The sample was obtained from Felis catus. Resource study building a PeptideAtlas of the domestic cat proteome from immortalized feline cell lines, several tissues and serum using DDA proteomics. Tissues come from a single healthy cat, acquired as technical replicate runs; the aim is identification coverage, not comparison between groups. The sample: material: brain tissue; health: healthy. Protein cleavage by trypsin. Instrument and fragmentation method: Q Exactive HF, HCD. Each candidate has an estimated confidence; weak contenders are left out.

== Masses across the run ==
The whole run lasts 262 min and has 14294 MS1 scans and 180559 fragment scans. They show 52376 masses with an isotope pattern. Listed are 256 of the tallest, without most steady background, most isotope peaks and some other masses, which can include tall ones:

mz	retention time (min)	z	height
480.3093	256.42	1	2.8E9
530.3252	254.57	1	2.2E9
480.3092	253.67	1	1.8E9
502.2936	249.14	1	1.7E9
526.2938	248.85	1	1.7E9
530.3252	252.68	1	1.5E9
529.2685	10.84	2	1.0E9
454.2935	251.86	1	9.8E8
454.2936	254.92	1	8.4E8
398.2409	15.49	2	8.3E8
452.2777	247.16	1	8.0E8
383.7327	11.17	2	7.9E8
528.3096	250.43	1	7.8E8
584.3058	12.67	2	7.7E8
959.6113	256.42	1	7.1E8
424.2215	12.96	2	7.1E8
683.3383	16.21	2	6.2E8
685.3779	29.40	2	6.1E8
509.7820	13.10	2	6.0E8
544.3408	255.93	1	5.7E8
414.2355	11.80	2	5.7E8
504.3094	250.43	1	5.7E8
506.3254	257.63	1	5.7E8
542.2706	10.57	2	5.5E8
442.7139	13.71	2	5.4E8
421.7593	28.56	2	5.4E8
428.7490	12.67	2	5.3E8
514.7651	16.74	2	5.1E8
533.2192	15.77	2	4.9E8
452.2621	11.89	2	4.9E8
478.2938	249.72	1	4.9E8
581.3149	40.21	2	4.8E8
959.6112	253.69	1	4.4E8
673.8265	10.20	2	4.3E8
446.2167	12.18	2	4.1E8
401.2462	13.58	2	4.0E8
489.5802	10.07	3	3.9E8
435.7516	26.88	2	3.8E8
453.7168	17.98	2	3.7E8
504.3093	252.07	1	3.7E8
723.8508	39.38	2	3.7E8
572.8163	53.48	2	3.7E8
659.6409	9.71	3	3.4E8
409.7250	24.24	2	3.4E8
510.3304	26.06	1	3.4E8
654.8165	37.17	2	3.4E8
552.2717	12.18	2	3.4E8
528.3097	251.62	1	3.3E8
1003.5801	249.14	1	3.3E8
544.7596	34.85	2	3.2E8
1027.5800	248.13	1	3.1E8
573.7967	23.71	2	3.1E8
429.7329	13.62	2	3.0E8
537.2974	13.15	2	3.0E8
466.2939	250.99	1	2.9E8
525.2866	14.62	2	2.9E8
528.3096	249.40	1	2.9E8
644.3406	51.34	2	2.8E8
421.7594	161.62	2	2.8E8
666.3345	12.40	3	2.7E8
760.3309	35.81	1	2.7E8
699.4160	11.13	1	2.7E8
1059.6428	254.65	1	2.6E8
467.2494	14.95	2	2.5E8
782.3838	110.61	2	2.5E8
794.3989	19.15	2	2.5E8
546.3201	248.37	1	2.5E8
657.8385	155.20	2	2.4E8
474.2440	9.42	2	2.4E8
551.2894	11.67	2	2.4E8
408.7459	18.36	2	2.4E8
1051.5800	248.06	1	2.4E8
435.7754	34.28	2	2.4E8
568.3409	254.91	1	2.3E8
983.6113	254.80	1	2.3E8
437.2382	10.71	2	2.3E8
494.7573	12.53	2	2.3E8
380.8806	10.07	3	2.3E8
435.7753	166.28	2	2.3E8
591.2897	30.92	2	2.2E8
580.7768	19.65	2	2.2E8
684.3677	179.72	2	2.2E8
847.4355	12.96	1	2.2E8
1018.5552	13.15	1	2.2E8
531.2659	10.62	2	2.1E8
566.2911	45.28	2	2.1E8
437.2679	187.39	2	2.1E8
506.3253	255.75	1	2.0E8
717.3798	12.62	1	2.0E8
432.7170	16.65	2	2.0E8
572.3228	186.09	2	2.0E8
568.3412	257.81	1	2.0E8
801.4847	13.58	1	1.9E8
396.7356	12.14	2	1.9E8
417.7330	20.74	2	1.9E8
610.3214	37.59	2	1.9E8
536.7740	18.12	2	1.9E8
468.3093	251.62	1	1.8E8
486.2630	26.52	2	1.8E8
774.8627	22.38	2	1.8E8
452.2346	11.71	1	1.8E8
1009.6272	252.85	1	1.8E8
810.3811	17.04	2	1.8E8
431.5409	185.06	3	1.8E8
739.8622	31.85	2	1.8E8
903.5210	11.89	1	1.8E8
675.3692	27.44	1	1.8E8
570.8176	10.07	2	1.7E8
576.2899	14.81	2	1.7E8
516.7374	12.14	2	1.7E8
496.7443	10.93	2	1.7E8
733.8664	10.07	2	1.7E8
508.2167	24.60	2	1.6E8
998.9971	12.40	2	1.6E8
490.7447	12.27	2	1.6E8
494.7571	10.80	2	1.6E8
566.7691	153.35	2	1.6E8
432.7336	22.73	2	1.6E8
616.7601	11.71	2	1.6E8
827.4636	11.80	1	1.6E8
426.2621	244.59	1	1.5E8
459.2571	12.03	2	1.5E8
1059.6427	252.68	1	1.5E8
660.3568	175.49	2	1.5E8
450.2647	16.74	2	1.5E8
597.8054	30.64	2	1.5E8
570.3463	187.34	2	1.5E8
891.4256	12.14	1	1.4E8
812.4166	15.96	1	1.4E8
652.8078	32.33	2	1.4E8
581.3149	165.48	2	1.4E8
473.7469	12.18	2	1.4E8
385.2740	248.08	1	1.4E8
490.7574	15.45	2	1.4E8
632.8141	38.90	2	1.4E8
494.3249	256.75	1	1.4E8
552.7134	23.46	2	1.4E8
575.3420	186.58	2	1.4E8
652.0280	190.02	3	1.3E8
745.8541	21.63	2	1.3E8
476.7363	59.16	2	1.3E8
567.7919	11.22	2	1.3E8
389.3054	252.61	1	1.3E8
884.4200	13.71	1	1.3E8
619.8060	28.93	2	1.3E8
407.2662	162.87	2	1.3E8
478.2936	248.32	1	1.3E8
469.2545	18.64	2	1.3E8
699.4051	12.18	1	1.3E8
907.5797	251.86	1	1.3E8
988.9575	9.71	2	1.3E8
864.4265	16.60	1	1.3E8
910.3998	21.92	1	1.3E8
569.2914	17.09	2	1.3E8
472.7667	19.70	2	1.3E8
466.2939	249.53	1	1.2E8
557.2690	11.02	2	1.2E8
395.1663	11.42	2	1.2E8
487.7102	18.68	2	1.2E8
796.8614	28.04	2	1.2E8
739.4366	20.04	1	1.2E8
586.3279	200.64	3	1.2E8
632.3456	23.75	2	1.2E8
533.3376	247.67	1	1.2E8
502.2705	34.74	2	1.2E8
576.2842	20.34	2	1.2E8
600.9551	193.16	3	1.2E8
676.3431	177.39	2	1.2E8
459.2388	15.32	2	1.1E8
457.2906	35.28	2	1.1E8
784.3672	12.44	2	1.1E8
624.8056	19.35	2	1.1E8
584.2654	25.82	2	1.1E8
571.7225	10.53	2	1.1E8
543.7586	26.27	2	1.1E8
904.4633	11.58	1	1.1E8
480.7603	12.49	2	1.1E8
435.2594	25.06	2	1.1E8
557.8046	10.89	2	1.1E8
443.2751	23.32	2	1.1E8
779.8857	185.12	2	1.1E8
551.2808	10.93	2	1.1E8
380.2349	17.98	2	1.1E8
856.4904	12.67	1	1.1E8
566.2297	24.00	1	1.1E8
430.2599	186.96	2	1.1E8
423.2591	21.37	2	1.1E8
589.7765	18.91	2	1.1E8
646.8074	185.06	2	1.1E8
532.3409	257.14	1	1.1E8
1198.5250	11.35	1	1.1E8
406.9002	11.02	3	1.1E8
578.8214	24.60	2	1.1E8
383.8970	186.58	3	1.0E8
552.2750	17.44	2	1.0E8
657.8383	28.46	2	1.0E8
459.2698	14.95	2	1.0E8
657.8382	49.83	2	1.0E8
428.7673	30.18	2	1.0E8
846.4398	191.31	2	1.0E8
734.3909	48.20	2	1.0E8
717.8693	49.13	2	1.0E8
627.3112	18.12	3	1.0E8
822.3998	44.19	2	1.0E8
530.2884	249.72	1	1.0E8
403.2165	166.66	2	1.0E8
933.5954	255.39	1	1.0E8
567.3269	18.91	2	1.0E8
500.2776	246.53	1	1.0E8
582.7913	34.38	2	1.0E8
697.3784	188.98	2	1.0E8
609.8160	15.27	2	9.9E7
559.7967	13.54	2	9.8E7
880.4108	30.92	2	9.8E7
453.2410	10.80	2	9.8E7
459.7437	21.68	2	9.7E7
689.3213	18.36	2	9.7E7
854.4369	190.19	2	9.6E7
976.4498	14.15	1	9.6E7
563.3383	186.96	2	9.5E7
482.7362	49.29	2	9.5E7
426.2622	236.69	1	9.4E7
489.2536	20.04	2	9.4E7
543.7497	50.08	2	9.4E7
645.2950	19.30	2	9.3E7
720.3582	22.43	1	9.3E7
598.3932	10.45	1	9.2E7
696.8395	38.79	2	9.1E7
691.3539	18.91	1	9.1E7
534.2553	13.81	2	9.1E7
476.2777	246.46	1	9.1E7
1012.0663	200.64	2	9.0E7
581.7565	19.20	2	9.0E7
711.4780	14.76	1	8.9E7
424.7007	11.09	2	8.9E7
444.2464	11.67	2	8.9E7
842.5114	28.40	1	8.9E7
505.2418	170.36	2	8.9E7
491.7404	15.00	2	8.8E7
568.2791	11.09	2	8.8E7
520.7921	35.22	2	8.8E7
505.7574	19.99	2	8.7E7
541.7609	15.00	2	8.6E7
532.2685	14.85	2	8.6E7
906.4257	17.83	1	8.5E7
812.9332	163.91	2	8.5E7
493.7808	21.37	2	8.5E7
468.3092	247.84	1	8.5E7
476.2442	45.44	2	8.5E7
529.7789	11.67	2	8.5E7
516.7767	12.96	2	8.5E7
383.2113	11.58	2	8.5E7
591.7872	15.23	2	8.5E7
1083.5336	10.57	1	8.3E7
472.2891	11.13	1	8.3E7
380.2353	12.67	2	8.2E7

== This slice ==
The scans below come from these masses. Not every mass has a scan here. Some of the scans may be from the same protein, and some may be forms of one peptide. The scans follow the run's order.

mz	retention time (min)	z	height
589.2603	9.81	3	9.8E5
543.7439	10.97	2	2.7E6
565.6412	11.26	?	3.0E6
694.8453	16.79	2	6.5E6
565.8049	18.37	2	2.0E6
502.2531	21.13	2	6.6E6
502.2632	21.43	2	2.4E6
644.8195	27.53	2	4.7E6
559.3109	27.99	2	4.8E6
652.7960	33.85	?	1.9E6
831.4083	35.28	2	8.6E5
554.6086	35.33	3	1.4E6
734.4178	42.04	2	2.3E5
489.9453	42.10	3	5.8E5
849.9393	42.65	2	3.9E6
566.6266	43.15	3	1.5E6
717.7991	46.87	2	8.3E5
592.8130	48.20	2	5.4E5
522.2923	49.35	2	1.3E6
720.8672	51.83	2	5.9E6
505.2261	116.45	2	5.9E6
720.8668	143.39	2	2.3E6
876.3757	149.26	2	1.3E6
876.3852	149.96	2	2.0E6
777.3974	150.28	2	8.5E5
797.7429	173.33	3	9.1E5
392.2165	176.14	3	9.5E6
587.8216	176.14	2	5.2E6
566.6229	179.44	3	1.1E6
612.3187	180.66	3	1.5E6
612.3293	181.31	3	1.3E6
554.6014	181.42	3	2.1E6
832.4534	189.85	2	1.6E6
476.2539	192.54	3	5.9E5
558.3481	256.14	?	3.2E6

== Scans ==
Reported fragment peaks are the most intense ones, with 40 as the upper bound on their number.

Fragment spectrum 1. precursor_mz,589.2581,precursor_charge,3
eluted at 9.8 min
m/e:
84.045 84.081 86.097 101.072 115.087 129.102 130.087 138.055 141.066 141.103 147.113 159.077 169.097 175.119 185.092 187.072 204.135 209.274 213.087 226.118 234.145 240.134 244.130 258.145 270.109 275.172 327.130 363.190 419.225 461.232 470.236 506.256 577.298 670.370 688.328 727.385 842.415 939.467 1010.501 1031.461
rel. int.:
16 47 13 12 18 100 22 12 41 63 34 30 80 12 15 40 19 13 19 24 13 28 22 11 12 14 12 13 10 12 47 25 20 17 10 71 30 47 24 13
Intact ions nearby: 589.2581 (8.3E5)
Annotation: immonium Q-NH3 = 84.045 | immonium K-NH3 = 84.081 | immonium Q = 101.072 | y1-H2O = 129.102 | y1-NH3 = 130.087 | y1 = 147.113 | a2 = 159.077 | b2 = 187.072 | y2 = 204.135 | y3-NH3 = 258.145 | y3 = 275.172 | int. PND = 327.130 | y5 = 419.225 | y6 = 506.256 | y7 = 577.298 | y8-NH3 = 688.328
Peptide: ADSSDKMPNDQASGSAGK
Est. probability: 90%

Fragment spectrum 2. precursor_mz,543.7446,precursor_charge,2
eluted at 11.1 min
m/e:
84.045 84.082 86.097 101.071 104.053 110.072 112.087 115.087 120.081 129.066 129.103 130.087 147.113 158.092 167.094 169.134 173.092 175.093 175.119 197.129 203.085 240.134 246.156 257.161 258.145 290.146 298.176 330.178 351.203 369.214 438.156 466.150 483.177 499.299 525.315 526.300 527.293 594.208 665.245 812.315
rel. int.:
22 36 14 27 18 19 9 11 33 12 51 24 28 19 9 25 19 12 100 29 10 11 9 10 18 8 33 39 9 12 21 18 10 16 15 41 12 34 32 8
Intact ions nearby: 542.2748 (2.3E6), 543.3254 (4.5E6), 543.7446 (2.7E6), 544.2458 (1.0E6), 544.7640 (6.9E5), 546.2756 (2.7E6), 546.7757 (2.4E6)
Annotation: a1 = 84.045 | immonium K-NH3 = 84.082 | immonium Q = 101.071 | immonium H = 110.072 | immonium F = 120.081 | y1-H2O = 129.103 | y1-NH3 = 130.087 | y1 = 147.113 | y2-H2O = 257.161 | y2-NH3 = 258.145 | a4 = 438.156 | b4 = 466.150 | int. C(+57.02)GHQ = 483.177 | b5 = 594.208 | b6 = 665.245 | b7 = 812.315
Peptide: (-17.03)-QC(+57.02)GHQAFQK
Est. probability: 99%

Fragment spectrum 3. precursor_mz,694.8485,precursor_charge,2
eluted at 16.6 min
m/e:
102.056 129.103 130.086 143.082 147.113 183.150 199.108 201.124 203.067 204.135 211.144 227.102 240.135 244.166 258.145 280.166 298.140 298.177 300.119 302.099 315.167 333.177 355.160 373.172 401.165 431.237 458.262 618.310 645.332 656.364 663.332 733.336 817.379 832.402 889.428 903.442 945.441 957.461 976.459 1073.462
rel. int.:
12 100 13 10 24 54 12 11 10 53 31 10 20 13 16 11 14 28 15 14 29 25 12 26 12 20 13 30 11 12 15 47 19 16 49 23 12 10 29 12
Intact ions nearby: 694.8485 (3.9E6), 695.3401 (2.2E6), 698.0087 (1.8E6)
Annotation: immonium E = 102.056 | y1-H2O = 129.103 | y1-NH3 = 130.086 | y1 = 147.113 | b2 = 203.067 | y2-H2O = 258.145 | int. PLS-H2O = 280.166 | int. PEA = 298.140 | int. PLS = 298.177 | b3 = 300.119 | y6 = 663.332 | y8 = 889.428 | y9 = 976.459
Peptide: SDPLSPEASTQEK
Est. probability: 90%

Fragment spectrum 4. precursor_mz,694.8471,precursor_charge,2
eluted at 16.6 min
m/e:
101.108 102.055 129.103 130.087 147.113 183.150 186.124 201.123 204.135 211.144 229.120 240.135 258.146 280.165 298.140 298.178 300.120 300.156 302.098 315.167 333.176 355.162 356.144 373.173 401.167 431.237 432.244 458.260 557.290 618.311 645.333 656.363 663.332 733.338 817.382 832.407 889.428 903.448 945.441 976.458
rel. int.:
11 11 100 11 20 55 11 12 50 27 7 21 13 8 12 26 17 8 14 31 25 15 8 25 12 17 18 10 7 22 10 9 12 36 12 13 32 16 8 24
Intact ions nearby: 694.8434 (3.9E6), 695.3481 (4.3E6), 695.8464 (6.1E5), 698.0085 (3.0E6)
The same precursor as scan 3 and at about the same time. The peaks in common include scan 3's b3, y1, y6, y8 and y9.
Annotation: immonium K = 101.108 | immonium E = 102.055 | y1-H2O = 129.103 | y1-NH3 = 130.087 | y1 = 147.113 | y2-H2O = 258.146 | b3 = 300.120 | y6 = 663.332 | y8 = 889.428 | y9 = 976.458
Peptide: SDPLSPEASTQEK
Est. probability: 90%

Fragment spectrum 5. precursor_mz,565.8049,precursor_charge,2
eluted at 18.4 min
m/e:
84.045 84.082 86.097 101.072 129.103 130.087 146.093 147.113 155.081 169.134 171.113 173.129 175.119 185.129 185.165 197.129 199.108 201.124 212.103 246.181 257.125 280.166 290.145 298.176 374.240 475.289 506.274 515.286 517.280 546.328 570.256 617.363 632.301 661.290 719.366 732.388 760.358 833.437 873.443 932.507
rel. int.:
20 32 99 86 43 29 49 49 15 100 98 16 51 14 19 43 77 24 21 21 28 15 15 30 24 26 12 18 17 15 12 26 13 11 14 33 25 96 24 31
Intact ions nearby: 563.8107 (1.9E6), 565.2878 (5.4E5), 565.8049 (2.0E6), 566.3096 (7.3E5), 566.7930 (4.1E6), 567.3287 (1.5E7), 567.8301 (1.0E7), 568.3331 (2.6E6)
Annotation: immonium K-NH3 = 84.082 | y1-H2O = 129.103 | y1-NH3 = 130.087 | y1 = 147.113 | int. PV-CO = 169.134 | a2 = 171.113 | int. VT-CO = 173.129 | int. PV = 197.129 | b2 = 199.108 | int. VT = 201.124 | y2 = 246.181 | b3-H2O = 280.166 | b3 = 298.176 | y4 = 374.240 | y5 = 475.289 | y11-H2O²⁺ = 506.274 | y11²⁺ = 515.286 | y6 = 546.328 | y7 = 617.363 | y8 = 732.388 | y9 = 833.437 | y10 = 932.507
Peptide: TPVTDAATGAVK
Est. probability: 99%

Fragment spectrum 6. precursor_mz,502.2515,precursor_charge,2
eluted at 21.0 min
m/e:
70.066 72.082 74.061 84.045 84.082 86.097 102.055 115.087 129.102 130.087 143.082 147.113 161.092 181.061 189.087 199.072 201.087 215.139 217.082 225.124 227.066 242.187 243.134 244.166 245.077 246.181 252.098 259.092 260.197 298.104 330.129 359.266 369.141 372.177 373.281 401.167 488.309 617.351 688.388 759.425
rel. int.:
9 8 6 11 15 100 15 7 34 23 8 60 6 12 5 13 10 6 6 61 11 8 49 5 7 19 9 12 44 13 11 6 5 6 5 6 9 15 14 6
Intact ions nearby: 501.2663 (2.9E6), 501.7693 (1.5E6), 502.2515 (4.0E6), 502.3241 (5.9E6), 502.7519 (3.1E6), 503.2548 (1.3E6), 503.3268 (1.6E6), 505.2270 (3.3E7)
Annotation: immonium V = 72.082 | immonium E-H2O = 84.045 | immonium K-NH3 = 84.082 | immonium L/I = 86.097 | a1 = 102.055 | int. AA-CO = 115.087 | y1-H2O = 129.102 | y1-NH3 = 130.087 | int. AA = 143.082 | y1 = 147.113 | int. AE = 201.087 | int. EI-CO = 215.139 | a2 = 217.082 | int. EI-H2O = 225.124 | b2-H2O = 227.066 | int. EI = 243.134 | b2 = 245.077 | y2 = 246.181 | int. EE = 259.092 | b3-H2O = 298.104 | int. AEE = 330.129 | y3 = 359.266 | b4-H2O = 369.141 | int. EEI = 372.177 | int. AAEE = 401.167 | y4 = 488.309 | y5 = 617.351 | y6 = 688.388 | y7 = 759.425
Peptide: EDAAEEIVK
Est. probability: 99%

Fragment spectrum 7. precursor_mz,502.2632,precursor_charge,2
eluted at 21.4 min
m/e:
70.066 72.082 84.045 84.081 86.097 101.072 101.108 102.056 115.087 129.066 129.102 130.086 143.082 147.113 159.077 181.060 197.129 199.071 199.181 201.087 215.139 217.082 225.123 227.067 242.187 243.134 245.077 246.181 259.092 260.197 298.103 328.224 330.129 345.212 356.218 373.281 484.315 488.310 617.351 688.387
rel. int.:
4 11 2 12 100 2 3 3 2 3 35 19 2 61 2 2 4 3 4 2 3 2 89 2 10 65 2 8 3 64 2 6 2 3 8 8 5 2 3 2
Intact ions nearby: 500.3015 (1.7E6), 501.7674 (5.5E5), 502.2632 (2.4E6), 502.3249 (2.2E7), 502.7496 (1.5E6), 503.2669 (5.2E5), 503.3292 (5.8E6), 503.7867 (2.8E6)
The same precursor as scan 6 and at about the same time. Shared peaks include scan 6's b2, y1, y2, y4, y5 and y6.
Annotation: immonium V = 72.082 | immonium E-H2O = 84.045 | immonium K-NH3 = 84.081 | immonium L/I = 86.097 | immonium K = 101.108 | a1 = 102.056 | y1-H2O = 129.102 | y1-NH3 = 130.086 | y1 = 147.113 | a2 = 217.082 | b2-H2O = 227.067 | b2 = 245.077 | y2 = 246.181 | b3-H2O = 298.103 | int. AEE = 330.129 | y4 = 488.310 | y5 = 617.351 | y6 = 688.387
Peptide: EDAAEEIVK
Est. probability: 90%

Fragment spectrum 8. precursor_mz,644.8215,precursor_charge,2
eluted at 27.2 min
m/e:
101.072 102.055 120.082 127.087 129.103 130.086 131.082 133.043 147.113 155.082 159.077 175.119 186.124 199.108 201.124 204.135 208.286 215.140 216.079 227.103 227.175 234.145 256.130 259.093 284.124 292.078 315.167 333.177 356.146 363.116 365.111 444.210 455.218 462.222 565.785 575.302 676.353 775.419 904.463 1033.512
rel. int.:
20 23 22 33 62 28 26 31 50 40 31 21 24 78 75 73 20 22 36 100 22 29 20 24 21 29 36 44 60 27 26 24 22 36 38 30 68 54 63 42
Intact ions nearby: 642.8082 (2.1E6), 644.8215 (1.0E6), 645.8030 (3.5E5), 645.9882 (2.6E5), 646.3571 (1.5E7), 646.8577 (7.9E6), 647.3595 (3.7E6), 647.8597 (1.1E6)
Annotation: immonium E = 102.055 | int. GP-CO = 127.087 | y1-H2O = 129.103 | y1-NH3 = 130.086 | a2 = 131.082 | y1 = 147.113 | int. GP = 155.082 | b2 = 159.077 | y2-H2O = 186.124 | int. PE-CO = 199.108 | int. VT = 201.124 | y2 = 204.135 | int. TL = 215.140 | int. PE = 227.103 | b3 = 256.130 | int. EE = 259.093 | int. GPE = 284.124 | y3-H2O = 315.167 | y3 = 333.177 | int. PEE = 356.146 | y4-H2O = 444.210 | int. PEEV = 455.218 | y4 = 462.222 | y10²⁺ = 565.785 | y5 = 575.302 | y6 = 676.353 | y7 = 775.419 | y8 = 904.463 | y9 = 1033.512
Peptide: TGPEEVTLEEGK
Est. probability: 99%

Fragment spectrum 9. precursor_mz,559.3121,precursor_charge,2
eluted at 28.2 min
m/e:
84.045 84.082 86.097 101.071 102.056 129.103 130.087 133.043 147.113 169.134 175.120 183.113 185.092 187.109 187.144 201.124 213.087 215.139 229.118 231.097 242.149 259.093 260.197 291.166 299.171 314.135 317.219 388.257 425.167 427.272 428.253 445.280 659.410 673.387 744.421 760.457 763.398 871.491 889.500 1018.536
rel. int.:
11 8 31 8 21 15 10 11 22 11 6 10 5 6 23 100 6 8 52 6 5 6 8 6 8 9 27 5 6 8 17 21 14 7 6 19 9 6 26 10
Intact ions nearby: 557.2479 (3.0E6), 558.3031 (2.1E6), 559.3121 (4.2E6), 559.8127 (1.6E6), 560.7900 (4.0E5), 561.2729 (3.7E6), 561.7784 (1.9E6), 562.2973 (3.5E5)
Annotation: immonium E-H2O = 84.045 | immonium K-NH3 = 84.082 | immonium L/I = 86.097 | immonium Q = 101.071 | immonium E = 102.056 | y1-H2O = 129.103 | y1-NH3 = 130.087 | y1 = 147.113 | int. TI-CO = 187.144 | a2 = 201.124 | int. ET-H2O = 213.087 | int. TI = 215.139 | b2 = 229.118 | int. ET = 231.097 | int. IQ = 242.149 | int. EE = 259.093 | y2 = 260.197 | int. IQG = 299.171 | y3 = 317.219 | y4-NH3 = 428.253 | y4 = 445.280 | y6 = 659.410 | y7 = 760.457 | y8-H2O = 871.491 | y8 = 889.500 | y9 = 1018.536
Peptide: VEETTIQGLK
Est. probability: 99%

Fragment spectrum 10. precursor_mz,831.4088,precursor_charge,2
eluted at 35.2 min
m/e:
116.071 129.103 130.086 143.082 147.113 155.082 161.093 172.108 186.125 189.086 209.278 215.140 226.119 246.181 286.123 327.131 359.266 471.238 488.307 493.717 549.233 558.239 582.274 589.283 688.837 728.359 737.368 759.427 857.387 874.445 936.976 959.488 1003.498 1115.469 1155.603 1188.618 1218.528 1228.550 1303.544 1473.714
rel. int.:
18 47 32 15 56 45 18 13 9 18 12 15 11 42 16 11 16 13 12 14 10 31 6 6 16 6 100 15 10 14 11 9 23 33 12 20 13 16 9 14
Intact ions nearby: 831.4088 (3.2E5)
Compared with scan 7, the neutral mass is about 658.29 Da heavier. Shared peaks include that scan's y1, y2 and y4.
Annotation: y1-H2O = 129.103 | y1-NH3 = 130.086 | int. AA = 143.082 | y1 = 147.113 | int. PG = 155.082 | a2 = 161.093 | int. GK = 186.125 | b2 = 189.086 | y2 = 246.181 | int. PGM = 286.123 | y3 = 359.266 | int. PGMGK = 471.238 | y4 = 488.307 | y13²⁺ = 688.837 | y14-H2O²⁺ = 728.359 | y14²⁺ = 737.368 | y7 = 759.427 | y8 = 874.445 | y9 = 1003.498 | y11 = 1188.618 | b13 = 1303.544 | y14 = 1473.714
Peptide: STPGMGKEDAAEEIVK
Est. probability: 99%

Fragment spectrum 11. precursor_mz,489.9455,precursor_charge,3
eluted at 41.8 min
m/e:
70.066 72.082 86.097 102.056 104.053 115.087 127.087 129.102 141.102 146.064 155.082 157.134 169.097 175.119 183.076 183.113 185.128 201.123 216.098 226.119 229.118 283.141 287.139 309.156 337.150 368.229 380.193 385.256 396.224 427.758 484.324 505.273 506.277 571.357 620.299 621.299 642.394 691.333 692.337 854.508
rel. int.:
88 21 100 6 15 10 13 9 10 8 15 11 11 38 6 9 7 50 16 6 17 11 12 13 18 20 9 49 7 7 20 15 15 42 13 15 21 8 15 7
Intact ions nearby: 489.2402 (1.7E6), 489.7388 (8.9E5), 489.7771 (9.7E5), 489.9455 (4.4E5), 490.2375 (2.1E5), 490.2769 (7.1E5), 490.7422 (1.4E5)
Annotation: immonium P = 70.066 | immonium V = 72.082 | immonium L/I = 86.097 | y1-H2O = 129.102 | a2 = 201.123 | int. ASG = 216.098 | b2 = 229.118 | int. PAN = 283.141 | int. PANL = 396.224 | y8²⁺ = 427.758 | y8 = 854.508
Peptide: DLASGAVPANLKPSK
Est. probability: 60%

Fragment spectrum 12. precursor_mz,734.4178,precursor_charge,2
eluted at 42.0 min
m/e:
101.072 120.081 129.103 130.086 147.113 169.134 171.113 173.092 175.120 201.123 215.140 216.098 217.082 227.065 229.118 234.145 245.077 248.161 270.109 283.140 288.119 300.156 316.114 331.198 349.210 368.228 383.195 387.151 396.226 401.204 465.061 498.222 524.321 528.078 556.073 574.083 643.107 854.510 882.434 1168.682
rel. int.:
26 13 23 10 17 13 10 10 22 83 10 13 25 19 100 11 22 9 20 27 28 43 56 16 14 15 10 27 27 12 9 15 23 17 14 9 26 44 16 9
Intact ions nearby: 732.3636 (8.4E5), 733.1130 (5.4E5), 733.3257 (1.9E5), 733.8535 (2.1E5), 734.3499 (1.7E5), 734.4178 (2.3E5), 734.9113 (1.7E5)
Annotation: y1-H2O = 129.103 | y1-NH3 = 130.086 | y1 = 147.113 | a2 = 201.123 | int. ASG = 216.098 | b2 = 229.118 | y2 = 234.145 | int. PAN = 283.140 | b3 = 300.156 | y3 = 331.198 | int. PANL = 396.226 | int. PANLK = 524.321 | y8 = 854.510
Peptide: DLASGAVPANLKPSK
Est. probability: 90%

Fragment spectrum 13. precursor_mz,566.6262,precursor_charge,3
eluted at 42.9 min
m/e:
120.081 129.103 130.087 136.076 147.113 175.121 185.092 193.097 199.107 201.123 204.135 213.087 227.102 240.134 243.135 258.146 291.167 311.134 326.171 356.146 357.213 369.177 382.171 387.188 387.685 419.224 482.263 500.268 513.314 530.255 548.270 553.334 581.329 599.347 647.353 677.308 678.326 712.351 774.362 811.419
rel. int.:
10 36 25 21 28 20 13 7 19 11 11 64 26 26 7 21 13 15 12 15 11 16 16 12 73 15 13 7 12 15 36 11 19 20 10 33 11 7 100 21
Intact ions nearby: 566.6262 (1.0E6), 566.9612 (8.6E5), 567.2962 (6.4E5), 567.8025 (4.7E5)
Annotation: y1-H2O = 129.103 | y1-NH3 = 130.087 | y1 = 147.113 | b3-H2O²⁺ = 185.092 | int. PE-CO = 199.107 | int. PD = 213.087 | int. PE = 227.102 | b2-H2O = 240.134 | int. EI = 243.135 | b2 = 258.146 | y3 = 291.167 | int. PDI = 326.171 | int. PEE = 356.146 | b3-H2O = 369.177 | b3 = 387.188 | y7²⁺ = 387.685 | y4 = 419.224 | b4-H2O = 482.263 | b4 = 500.268 | y5-H2O = 530.255 | y5 = 548.270 | b5-H2O = 581.329 | b5 = 599.347 | y6 = 677.308 | y13-NH3²⁺ = 712.351 | y7 = 774.362 | b7 = 811.419
Peptide: EKEIVPDIPEEQGSK
Est. probability: 99%

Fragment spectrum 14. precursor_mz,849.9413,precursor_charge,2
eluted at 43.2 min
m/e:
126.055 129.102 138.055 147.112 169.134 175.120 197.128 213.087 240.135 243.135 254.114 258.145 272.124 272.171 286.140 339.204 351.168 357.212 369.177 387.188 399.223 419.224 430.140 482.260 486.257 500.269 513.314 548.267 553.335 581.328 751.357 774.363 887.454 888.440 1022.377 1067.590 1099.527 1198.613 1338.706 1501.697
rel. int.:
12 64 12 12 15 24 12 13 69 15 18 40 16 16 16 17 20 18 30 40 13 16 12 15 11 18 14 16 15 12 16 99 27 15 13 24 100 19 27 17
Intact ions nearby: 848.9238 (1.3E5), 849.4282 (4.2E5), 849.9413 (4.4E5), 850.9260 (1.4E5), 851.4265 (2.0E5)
Annotation: y1-H2O = 129.102 | y1 = 147.112 | int. VP-CO = 169.134 | int. VP = 197.128 | int. PD = 213.087 | b2-H2O = 240.135 | int. EI = 243.135 | b2 = 258.145 | b3-H2O = 369.177 | b3 = 387.188 | y4 = 419.224 | b4-H2O = 482.260 | b4 = 500.269 | y5 = 548.267 | b5-H2O = 581.328 | y7 = 774.363 | y8 = 887.454 | y10 = 1099.527 | y11 = 1198.613
Peptide: EKEIVPDIPEEQGSK with an M+1 precursor
Est. probability: 99%

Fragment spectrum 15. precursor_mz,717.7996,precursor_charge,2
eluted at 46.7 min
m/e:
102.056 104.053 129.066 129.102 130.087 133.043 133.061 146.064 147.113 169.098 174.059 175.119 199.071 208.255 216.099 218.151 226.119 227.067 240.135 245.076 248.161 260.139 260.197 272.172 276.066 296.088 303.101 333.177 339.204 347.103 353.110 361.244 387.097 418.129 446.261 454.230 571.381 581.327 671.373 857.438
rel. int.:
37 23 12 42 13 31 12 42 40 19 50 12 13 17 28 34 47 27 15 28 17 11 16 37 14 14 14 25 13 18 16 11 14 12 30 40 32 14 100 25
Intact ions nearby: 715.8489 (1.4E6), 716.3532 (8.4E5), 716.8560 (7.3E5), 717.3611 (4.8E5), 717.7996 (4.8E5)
Annotation: immonium E = 102.056 | immonium M = 104.053 | y1-H2O = 129.102 | y1-NH3 = 130.087 | immonium C(cam) = 133.043 | a1 = 146.064 | y1 = 147.113 | b1 = 174.059 | y2 = 218.151 | int. PQ = 226.119 | int. ED-H2O = 227.067 | int. ED = 245.076 | int. DC(+57.02) = 276.066 | b2 = 303.101 | y3 = 333.177 | int. PQL = 339.204 | int. C(+57.02)GE = 347.103 | b3 = 418.129 | y4 = 446.261 | int. PQLD = 454.230 | y6 = 671.373 | y8 = 857.438
Peptide: (+42.01)-MEDC(+57.02)GEPQLDAK
Est. probability: 99%

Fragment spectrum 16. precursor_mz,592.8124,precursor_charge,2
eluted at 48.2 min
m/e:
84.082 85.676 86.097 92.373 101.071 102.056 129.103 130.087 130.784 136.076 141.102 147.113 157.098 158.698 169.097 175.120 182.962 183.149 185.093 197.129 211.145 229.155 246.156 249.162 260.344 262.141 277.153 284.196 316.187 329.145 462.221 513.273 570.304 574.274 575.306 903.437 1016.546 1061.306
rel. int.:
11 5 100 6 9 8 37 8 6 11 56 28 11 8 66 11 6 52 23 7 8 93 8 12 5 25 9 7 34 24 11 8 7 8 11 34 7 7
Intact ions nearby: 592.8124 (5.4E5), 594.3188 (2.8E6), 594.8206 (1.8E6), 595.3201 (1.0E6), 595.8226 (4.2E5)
Annotation: immonium K-NH3 = 84.082 | immonium L/I = 86.097 | immonium E = 102.056 | y1-H2O = 129.103 | y1-NH3 = 130.087 | a2 = 141.102 | y1 = 147.113 | b2 = 169.097 | int. PI-CO = 183.149 | int. PI = 211.145 | y2 = 262.141 | int. VLA = 284.196 | int. NDV = 329.145 | y4 = 462.221 | y5 = 575.306 | y8 = 903.437
Peptide: APINDVLAEDK
Est. probability: 99%

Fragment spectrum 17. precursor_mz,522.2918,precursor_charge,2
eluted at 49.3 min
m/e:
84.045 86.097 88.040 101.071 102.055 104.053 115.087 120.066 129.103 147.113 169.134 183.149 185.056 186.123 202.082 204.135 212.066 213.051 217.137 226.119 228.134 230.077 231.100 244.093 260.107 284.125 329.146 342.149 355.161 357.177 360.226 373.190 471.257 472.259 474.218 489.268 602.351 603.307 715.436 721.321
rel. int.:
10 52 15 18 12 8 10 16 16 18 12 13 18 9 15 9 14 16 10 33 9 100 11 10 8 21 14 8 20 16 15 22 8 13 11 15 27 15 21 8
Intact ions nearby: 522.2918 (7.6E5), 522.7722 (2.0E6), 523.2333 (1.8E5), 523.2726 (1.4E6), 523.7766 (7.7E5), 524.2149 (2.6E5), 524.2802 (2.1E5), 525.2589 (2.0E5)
Annotation: immonium E-H2O = 84.045 | immonium L/I = 86.097 | a1 = 88.040 | immonium E = 102.055 | y1-H2O = 129.103 | y1 = 147.113 | a2 = 202.082 | b2-H2O = 212.066 | b2-NH3 = 213.051 | b2 = 230.077 | int. EN = 244.093 | b3 = 329.146 | int. LEN = 357.177 | y3 = 360.226 | y4-H2O = 471.257 | y4 = 489.268 | y5 = 602.351 | y6 = 715.436
Peptide: DNVLLENVK
Est. probability: 99%

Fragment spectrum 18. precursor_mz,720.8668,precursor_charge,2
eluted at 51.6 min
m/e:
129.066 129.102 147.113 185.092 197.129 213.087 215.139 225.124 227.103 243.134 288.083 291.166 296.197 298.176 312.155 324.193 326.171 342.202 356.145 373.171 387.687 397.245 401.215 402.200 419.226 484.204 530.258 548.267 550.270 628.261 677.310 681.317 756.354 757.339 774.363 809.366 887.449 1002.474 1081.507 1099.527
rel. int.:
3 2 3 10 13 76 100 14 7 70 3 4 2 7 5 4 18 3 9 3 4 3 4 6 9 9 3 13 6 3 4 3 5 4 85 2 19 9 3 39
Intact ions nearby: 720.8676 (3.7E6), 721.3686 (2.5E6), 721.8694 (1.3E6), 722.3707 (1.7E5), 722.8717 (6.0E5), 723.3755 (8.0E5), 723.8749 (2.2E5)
Against scan 13, the neutral mass is about 257.14 Da lighter. Recurring here: that scan's y1, y3, y4, y5, y6, y7 and y7²⁺. Shifted by that mass: scan 13's b4 to 243.134 (b2 here), b5 to 342.202 (b3 here).
Annotation: y1-H2O = 129.102 | y1 = 147.113 | int. PD-CO = 185.092 | int. VP = 197.129 | int. PD = 213.087 | a2 = 215.139 | b2-H2O = 225.124 | int. PE = 227.103 | b2 = 243.134 | y3 = 291.166 | int. VPD = 312.155 | b3-H2O = 324.193 | int. PDI = 326.171 | b3 = 342.202 | int. PEE = 356.145 | y7²⁺ = 387.687 | y4-H2O = 401.215 | y4-NH3 = 402.200 | y4 = 419.226 | int. PEEQ = 484.204 | y5-H2O = 530.258 | y5 = 548.267 | y10²⁺ = 550.270 | int. PEEQGS = 628.261 | y6 = 677.310 | y7-H2O = 756.354 | y7-NH3 = 757.339 | y7 = 774.363 | y8 = 887.449 | y9 = 1002.474 | y10-H2O = 1081.507 | y10 = 1099.527
Peptide: EIVPDIPEEQGSK
Est. probability: 99%

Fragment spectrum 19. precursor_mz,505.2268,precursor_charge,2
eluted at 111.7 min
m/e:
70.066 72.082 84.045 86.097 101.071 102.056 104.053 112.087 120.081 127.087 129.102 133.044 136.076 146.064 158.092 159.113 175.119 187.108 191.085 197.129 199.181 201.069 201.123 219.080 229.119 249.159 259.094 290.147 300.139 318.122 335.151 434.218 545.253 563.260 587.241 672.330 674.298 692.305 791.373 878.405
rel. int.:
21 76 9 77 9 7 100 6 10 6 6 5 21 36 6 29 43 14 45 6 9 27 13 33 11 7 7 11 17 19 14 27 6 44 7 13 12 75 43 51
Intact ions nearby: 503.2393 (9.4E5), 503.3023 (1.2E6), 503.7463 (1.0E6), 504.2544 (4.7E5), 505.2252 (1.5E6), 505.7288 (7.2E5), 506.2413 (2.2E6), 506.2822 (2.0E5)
Annotation: immonium V = 72.082 | immonium E-H2O = 84.045 | immonium E = 102.056 | immonium M = 104.053 | immonium R-NH3 = 112.087 | immonium C(cam) = 133.044 | y1-NH3 = 158.092 | int. SV-CO = 159.113 | y1 = 175.119 | int. SV = 187.108 | a2 = 191.085 | b2-H2O = 201.069 | int. VE-CO = 201.123 | b2 = 219.080 | int. VE = 229.119 | int. EE = 259.094 | b3-H2O = 300.139 | y2-NH3 = 318.122 | y2 = 335.151 | y3 = 434.218 | y4-H2O = 545.253 | y4 = 563.260 | y5-H2O = 674.298 | y5 = 692.305 | y6 = 791.373 | y7 = 878.405
Peptide: MSVEEVC(+57.02)R
Est. probability: 99%

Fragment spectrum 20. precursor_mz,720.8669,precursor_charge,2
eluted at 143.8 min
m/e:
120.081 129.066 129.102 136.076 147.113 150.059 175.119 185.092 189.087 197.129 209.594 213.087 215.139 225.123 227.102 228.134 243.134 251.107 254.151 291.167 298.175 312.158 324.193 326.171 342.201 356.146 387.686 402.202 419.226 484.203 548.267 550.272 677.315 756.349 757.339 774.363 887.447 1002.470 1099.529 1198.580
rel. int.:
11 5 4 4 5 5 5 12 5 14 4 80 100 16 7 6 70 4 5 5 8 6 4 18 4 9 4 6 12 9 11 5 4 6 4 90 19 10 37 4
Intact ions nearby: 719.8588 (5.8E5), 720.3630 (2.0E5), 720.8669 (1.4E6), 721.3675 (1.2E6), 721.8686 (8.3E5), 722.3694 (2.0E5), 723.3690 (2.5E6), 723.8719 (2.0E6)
Same precursor as scan 18, but 92 min later. The peaks in common include scan 18's y5, y6, y7, y7²⁺, y8, y9, y10 and y10²⁺.
Annotation: y1-H2O = 129.102 | y1 = 147.113 | int. PD-CO = 185.092 | int. VP = 197.129 | int. PD = 213.087 | a2 = 215.139 | b2-H2O = 225.123 | int. PE = 227.102 | b2 = 243.134 | y3 = 291.167 | int. VPD = 312.158 | b3-H2O = 324.193 | int. PDI = 326.171 | b3 = 342.201 | int. PEE = 356.146 | y7²⁺ = 387.686 | y4-NH3 = 402.202 | y4 = 419.226 | int. PEEQ = 484.203 | y5 = 548.267 | y10²⁺ = 550.272 | y6 = 677.315 | y7-H2O = 756.349 | y7-NH3 = 757.339 | y7 = 774.363 | y8 = 887.447 | y9 = 1002.470 | y10 = 1099.529
Peptide: EIVPDIPEEQGSK
Est. probability: 99%

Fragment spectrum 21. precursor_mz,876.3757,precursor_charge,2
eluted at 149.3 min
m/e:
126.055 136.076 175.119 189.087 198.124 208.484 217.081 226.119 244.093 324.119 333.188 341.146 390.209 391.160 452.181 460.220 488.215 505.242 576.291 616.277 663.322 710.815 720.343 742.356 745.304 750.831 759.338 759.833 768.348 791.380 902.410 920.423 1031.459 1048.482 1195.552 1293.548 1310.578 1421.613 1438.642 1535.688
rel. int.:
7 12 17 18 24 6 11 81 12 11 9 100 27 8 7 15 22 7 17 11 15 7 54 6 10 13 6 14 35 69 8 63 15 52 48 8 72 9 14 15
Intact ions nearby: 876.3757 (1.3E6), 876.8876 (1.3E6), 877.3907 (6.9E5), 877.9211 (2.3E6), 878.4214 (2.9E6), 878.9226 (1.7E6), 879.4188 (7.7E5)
Annotation: y1 = 175.119 | a2 = 189.087 | int. PQ-CO = 198.124 | b2 = 217.081 | int. PQ = 226.119 | int. QD = 244.093 | y3 = 333.188 | int. PQD = 341.146 | y4 = 390.209 | int. QDF = 391.160 | int. PQDF = 488.215 | y5 = 576.291 | int. PQDFQ = 616.277 | y6 = 663.322 | y13-H2O²⁺ = 710.815 | y7 = 720.343 | y14-H2O²⁺ = 759.338 | y14-NH3²⁺ = 759.833 | y14²⁺ = 768.348 | y8 = 791.380 | y9-H2O = 902.410 | y9 = 920.423 | y10-NH3 = 1031.459 | y10 = 1048.482 | y11 = 1195.552 | y12-NH3 = 1293.548 | y12 = 1310.578 | y13-NH3 = 1421.613 | y13 = 1438.642 | y14 = 1535.688
Peptide: SEPQDFQEAGSWGGTR
Est. probability: 90%

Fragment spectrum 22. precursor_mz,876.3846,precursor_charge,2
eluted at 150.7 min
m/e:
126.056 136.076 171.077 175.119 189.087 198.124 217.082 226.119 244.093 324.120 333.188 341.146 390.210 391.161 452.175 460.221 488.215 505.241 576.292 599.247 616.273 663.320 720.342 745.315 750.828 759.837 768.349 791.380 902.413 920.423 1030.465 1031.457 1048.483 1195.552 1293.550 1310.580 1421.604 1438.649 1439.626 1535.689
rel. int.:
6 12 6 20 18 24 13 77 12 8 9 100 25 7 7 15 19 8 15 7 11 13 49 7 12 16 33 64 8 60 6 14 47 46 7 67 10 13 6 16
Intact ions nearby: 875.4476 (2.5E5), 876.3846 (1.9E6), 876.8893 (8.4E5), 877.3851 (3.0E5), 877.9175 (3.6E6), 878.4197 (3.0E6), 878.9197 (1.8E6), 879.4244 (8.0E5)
Same precursor as scan 21. The peaks in common include scan 21's y8, y9, y10, y11, y12, y13, y14 and y14²⁺.
Annotation: y1 = 175.119 | a2 = 189.087 | int. PQ-CO = 198.124 | b2 = 217.082 | int. PQ = 226.119 | int. QD = 244.093 | y3 = 333.188 | int. PQD = 341.146 | y4 = 390.210 | int. QDF = 391.161 | int. PQDF = 488.215 | y5 = 576.292 | int. PQDFQ = 616.273 | y6 = 663.320 | y7 = 720.342 | int. PQDFQE = 745.315 | y14-NH3²⁺ = 759.837 | y14²⁺ = 768.349 | y8 = 791.380 | y9-H2O = 902.413 | y9 = 920.423 | y10-H2O = 1030.465 | y10-NH3 = 1031.457 | y10 = 1048.483 | y11 = 1195.552 | y12-NH3 = 1293.550 | y12 = 1310.580 | y13-NH3 = 1421.604 | y13 = 1438.649 | y14 = 1535.689
Peptide: SEPQDFQEAGSWGGTR
Est. probability: 99%

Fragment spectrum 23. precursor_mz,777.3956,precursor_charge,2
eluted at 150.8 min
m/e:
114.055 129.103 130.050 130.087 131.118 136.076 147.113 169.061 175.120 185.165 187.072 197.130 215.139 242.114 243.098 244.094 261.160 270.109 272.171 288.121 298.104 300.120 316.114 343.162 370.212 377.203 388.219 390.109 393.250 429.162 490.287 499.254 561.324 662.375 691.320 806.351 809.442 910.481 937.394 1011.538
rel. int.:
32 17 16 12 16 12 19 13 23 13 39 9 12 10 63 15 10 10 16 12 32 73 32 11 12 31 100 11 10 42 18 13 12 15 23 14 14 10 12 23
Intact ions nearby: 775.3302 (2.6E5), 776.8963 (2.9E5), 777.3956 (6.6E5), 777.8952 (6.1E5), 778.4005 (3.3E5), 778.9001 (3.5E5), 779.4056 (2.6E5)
Annotation: nothing assigned
Peptide: none found

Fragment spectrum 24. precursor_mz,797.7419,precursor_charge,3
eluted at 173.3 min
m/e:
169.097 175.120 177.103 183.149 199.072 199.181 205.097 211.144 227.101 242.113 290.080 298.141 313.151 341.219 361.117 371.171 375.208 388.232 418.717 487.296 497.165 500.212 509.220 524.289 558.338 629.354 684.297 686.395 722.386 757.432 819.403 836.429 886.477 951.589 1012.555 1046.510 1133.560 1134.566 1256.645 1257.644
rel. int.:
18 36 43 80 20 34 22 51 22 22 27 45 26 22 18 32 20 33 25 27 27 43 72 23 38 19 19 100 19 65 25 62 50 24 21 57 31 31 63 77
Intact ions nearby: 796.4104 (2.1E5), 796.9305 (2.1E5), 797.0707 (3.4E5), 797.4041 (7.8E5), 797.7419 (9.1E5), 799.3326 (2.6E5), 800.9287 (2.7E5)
Annotation: int. AP = 169.097 | y1 = 175.120 | int. PL-CO = 183.149 | int. PL = 211.144 | int. EP = 227.101 | b3 = 242.113 | int. C(+57.02)E = 290.080 | int. PAE = 298.141 | b4 = 313.151 | int. C(+57.02)EA = 361.117 | y4 = 388.232 | y5 = 487.296 | y6 = 558.338 | y8 = 686.395 | b8 = 722.386 | y9 = 757.432 | b9-NH3 = 819.403 | b9 = 836.429 | y10 = 886.477 | y11 = 1046.510 | b12 = 1133.560 | b12 M+1 = 1134.566 | y13 = 1256.645 | y13 M+1 = 1257.644
Peptide: SPGAPLAQNPAEPLC(+57.02)EAGAAVAAAR with an M+2 precursor
Est. probability: 99%

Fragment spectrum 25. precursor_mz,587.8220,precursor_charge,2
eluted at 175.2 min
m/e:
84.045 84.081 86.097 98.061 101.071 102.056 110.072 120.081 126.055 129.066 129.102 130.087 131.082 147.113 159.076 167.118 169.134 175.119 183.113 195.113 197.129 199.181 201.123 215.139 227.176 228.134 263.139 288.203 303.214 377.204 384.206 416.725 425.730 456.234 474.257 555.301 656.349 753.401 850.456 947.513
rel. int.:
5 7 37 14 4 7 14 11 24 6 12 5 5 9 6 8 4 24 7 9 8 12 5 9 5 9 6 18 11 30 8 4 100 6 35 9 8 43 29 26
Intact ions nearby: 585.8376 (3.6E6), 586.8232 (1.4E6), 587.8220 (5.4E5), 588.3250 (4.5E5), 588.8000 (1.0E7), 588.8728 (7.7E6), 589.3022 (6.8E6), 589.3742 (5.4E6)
Annotation: a2 = 101.071 | immonium H = 110.072 | b2 = 129.066 | int. PP-CO = 167.118 | int. VP-CO = 169.134 | y1 = 175.119 | int. TV-H2O = 183.113 | int. PP = 195.113 | int. VP = 197.129 | int. TV = 201.123 | b3 = 228.134 | y7²⁺ = 377.204 | y8-H2O²⁺ = 416.725 | y8²⁺ = 425.730 | y4 = 456.234 | y9²⁺ = 474.257 | y5 = 555.301 | y6 = 656.349 | y7 = 753.401 | y8 = 850.456 | y9 = 947.513
Peptide: GAVPPPTVSGHR
Est. probability: 99%

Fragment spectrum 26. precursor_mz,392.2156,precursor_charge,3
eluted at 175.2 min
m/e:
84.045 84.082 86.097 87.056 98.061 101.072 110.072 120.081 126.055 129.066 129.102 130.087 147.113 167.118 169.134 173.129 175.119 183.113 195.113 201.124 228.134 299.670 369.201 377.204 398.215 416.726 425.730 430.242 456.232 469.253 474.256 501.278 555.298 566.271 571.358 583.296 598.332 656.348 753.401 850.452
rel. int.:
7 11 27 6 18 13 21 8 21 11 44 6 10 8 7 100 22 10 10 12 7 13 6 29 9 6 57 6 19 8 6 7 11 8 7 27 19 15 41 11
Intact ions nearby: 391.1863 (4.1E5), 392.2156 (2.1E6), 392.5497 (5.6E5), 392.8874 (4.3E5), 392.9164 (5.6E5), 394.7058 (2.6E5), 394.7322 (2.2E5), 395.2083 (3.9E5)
Same neutral mass as scan 25, in a different charge state and at about the same time. The peaks in common include that scan's y4, y5, y6, y7, y7²⁺, y8, y8²⁺ and y9²⁺.
Annotation: a2 = 101.072 | immonium H = 110.072 | b2 = 129.066 | int. PP-CO = 167.118 | int. TV-CO = 173.129 | y1 = 175.119 | int. TV-H2O = 183.113 | int. PP = 195.113 | int. TV = 201.124 | b3 = 228.134 | y3 = 369.201 | y7²⁺ = 377.204 | y8-H2O²⁺ = 416.726 | y8²⁺ = 425.730 | y4 = 456.232 | y9²⁺ = 474.256 | b6-H2O = 501.278 | y5 = 555.298 | y6 = 656.348 | y7 = 753.401 | y8 = 850.452
Peptide: GAVPPPTVSGHR
Est. probability: 99%

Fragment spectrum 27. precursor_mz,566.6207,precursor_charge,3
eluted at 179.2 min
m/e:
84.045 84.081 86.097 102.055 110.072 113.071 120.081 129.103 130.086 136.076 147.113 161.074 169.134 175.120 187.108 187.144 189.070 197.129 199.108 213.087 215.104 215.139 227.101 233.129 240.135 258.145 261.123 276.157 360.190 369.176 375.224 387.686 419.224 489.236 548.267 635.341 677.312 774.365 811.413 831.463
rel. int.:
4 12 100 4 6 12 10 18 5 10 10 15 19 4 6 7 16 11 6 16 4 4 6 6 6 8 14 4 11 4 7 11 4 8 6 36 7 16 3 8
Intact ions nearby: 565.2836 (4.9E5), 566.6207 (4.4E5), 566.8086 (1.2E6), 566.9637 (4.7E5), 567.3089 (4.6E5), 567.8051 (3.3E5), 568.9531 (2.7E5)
Same precursor as scan 13, but 136 min later. The peaks in common include that scan's b2, b7, y1, y4, y5, y6, y7 and y7²⁺.
Annotation: immonium E-H2O = 84.045 | immonium K-NH3 = 84.081 | immonium L/I = 86.097 | a1 = 102.055 | y1-H2O = 129.103 | y1-NH3 = 130.086 | y1 = 147.113 | b2-H2O = 240.135 | b2 = 258.145 | b3-H2O = 369.176 | y7²⁺ = 387.686 | y4 = 419.224 | y5 = 548.267 | y6 = 677.312 | y7 = 774.365 | b7 = 811.413
Peptide: EKEIVPDIPEEQGSK
Est. probability: 99%

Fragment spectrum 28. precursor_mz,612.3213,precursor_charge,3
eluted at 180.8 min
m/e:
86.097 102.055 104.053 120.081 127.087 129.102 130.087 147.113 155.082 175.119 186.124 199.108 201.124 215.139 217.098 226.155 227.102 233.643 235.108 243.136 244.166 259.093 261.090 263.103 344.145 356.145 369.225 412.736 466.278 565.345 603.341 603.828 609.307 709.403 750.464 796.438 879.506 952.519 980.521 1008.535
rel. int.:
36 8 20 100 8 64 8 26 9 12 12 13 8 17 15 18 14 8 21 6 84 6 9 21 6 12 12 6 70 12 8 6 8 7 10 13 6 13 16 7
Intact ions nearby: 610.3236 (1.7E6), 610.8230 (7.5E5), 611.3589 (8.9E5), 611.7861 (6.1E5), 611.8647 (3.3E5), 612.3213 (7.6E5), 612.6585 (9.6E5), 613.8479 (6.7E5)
Annotation: immonium L/I = 86.097 | immonium E = 102.055 | y1 = 175.119 | y4²⁺ = 233.643 | int. PEE = 356.145 | y3 = 369.225 | y4 = 466.278 | y5 = 565.345 | y7 = 750.464 | y8 = 879.506
Peptide: TGPEEVTLEEGKVPPPR
Est. probability: 90%

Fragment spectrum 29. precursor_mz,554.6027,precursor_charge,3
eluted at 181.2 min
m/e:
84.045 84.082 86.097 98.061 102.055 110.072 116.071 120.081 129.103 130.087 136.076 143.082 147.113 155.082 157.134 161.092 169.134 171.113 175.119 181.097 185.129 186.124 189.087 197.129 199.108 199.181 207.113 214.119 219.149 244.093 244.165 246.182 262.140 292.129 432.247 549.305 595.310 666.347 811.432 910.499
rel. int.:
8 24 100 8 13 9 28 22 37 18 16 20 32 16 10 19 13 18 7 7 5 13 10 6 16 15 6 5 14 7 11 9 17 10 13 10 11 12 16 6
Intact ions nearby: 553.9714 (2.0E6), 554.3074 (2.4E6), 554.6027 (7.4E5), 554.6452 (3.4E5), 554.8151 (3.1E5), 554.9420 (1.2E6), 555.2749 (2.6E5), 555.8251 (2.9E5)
The same neutral mass as scan 10, at another charge, but 146 min later. Shared peaks include scan 10's b2, y1 and y2.
Annotation: immonium E-H2O = 84.045 | immonium K-NH3 = 84.082 | immonium L/I = 86.097 | immonium E = 102.055 | y1-H2O = 129.103 | y1-NH3 = 130.087 | y1 = 147.113 | a2 = 161.092 | b2 = 189.087 | y2 = 246.182
Peptide: STPGMGKEDAAEEIVK
Est. probability: 60%

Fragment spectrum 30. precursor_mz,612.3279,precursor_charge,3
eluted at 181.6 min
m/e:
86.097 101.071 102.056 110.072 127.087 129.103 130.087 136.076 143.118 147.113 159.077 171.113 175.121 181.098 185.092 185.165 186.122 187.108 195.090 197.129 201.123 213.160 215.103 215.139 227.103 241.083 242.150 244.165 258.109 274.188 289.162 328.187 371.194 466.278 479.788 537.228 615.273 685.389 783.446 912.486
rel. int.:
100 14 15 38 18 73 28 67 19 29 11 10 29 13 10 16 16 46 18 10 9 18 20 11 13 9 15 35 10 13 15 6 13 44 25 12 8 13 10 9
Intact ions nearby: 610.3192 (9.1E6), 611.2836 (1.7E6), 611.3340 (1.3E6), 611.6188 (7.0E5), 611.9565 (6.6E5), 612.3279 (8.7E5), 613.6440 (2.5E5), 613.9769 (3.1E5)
Annotation: immonium L/I = 86.097 | immonium E = 102.056 | b2 = 159.077 | y1 = 175.121 | y4 = 466.278
Peptide: TGPEEVTLEEGKVPPPR
Est. probability: 60%

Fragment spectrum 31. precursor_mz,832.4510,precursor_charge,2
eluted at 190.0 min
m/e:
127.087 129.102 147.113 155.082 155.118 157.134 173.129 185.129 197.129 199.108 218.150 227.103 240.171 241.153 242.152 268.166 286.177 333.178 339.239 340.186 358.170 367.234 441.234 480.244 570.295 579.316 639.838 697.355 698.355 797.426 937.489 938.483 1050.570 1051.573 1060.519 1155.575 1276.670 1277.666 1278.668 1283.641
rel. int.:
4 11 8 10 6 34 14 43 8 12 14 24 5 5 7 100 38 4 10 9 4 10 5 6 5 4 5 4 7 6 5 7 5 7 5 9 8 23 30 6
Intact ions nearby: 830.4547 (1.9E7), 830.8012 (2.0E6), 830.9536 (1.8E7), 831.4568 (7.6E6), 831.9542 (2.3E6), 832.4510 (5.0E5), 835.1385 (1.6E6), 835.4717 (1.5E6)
Annotation: a2 = 127.087 | b2 = 155.082 | a3 = 240.171 | b3 = 268.166 | y8-H2O = 937.489 | y8-NH3 = 938.483 | y10 = 1155.575 | y11 = 1283.641
Peptide: GPLIQAEDTSQHLVR
Est. probability: 90%

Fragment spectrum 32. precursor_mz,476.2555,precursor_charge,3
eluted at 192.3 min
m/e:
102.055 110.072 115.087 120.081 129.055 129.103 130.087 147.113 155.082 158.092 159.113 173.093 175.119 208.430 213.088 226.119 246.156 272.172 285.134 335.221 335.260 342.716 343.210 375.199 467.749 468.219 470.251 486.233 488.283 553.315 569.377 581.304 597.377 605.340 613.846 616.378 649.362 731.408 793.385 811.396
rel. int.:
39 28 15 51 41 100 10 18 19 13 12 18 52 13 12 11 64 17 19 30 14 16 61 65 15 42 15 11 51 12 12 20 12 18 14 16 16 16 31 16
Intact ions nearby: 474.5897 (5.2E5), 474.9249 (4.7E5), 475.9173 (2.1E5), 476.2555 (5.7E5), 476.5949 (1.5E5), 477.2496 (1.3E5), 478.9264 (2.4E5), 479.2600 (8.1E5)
Annotation: a1 = 102.055 | y1-NH3 = 158.092 | a2 = 173.093 | y1 = 175.119 | int. PD = 213.088 | y2 = 246.156 | y3 = 375.199 | b4-H2O = 468.219 | b8²⁺ = 470.251 | b4 = 486.233 | y4 = 488.283 | b5-H2O = 581.304 | y10-NH3²⁺ = 605.340 | y10²⁺ = 613.846 | y5 = 616.378 | y11²⁺ = 649.362 | y6 = 731.408 | b7-H2O = 793.385 | b7 = 811.396
Peptide: EAERLPDKIEAR
Est. probability: 99%

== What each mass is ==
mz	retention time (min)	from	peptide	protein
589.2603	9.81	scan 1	ADSSDKMPNDQASGSAGK	NEO1
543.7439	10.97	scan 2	(-17.03)-QC(+57.02)GHQAFQK	CARKD
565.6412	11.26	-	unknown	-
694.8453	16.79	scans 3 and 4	SDPLSPEASTQEK	ACADVL
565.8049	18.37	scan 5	TPVTDAATGAVK	ACADVL
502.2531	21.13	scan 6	EDAAEEIVK	MAP1A
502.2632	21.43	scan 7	EDAAEEIVK	MAP1A
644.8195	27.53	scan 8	TGPEEVTLEEGK	MAP1A
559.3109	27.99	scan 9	VEETTIQGLK	ACADVL
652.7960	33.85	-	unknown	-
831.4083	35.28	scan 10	STPGMGKEDAAEEIVK	MAP1A
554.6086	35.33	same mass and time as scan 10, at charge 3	STPGMGKEDAAEEIVK	MAP1A
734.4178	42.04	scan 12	DLASGAVPANLKPSK	MAP1A
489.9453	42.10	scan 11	DLASGAVPANLKPSK (uncertain)	MAP1A, if the peptide is right
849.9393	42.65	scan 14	EKEIVPDIPEEQGSK with an M+1 precursor	MAP1A
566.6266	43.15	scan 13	EKEIVPDIPEEQGSK	MAP1A
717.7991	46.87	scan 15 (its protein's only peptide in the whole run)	(+42.01)-MEDC(+57.02)GEPQLDAK	COMMD6 (rests on one peptide)
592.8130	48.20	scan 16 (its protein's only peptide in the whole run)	APINDVLAEDK	MRPS22 (rests on one peptide)
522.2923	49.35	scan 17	DNVLLENVK	CARKD
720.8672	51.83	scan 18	EIVPDIPEEQGSK	MAP1A
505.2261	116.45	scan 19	MSVEEVC(+57.02)R	Sodium/potassium-transporting ATPase subunit alpha (A0ABI7YVI7)
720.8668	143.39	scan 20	EIVPDIPEEQGSK	MAP1A
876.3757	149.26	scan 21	SEPQDFQEAGSWGGTR	MAP1A
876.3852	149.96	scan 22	SEPQDFQEAGSWGGTR	MAP1A
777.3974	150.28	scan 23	unknown	-
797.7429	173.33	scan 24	SPGAPLAQNPAEPLC(+57.02)EAGAAVAAAR with an M+2 precursor	MAP1A
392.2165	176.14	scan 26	GAVPPPTVSGHR	MAP1A
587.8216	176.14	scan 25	GAVPPPTVSGHR	MAP1A
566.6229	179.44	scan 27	EKEIVPDIPEEQGSK	MAP1A
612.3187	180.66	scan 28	TGPEEVTLEEGKVPPPR	MAP1A
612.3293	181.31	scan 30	TGPEEVTLEEGKVPPPR (uncertain)	MAP1A, if the peptide is right
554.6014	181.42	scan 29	STPGMGKEDAAEEIVK (uncertain)	MAP1A, if the peptide is right
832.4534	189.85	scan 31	GPLIQAEDTSQHLVR	MAP1A
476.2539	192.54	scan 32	EAERLPDKIEAR	MAP1A
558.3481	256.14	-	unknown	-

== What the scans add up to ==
- Scans 2 and 17: 2 peptides of ATP-dependent (S)-NAD(P)H-hydrate dehydratase (CARKD, A0ABI7WHA6). These scans cover residues 128-136 and 286-294 of its 318 residues.
- Scans 3, 4, 5 and 9: 3 peptides of Very long-chain specific acyl-CoA dehydrogenase, mitochondrial (ACADVL, A0ABI7XNW4). These scans cover residues 52-64, 128-137 and 265-276 of its 683 residues.
- Scans 6, 7, 8, 10, 12, 13, 14, 18, 20, 21, 22, 24, 25, 26, 27, 28, 31 and 32: 12 peptides of Microtubule associated protein 1A (MAP1A, A0ABI7Z5R3). These scans cover residues 25-49, 536-550, 748-759, 830-844, 868-879, 1257-1305 and 1475-1489 of its 3034 residues. Scans 11, 29 and 30 may belong here too.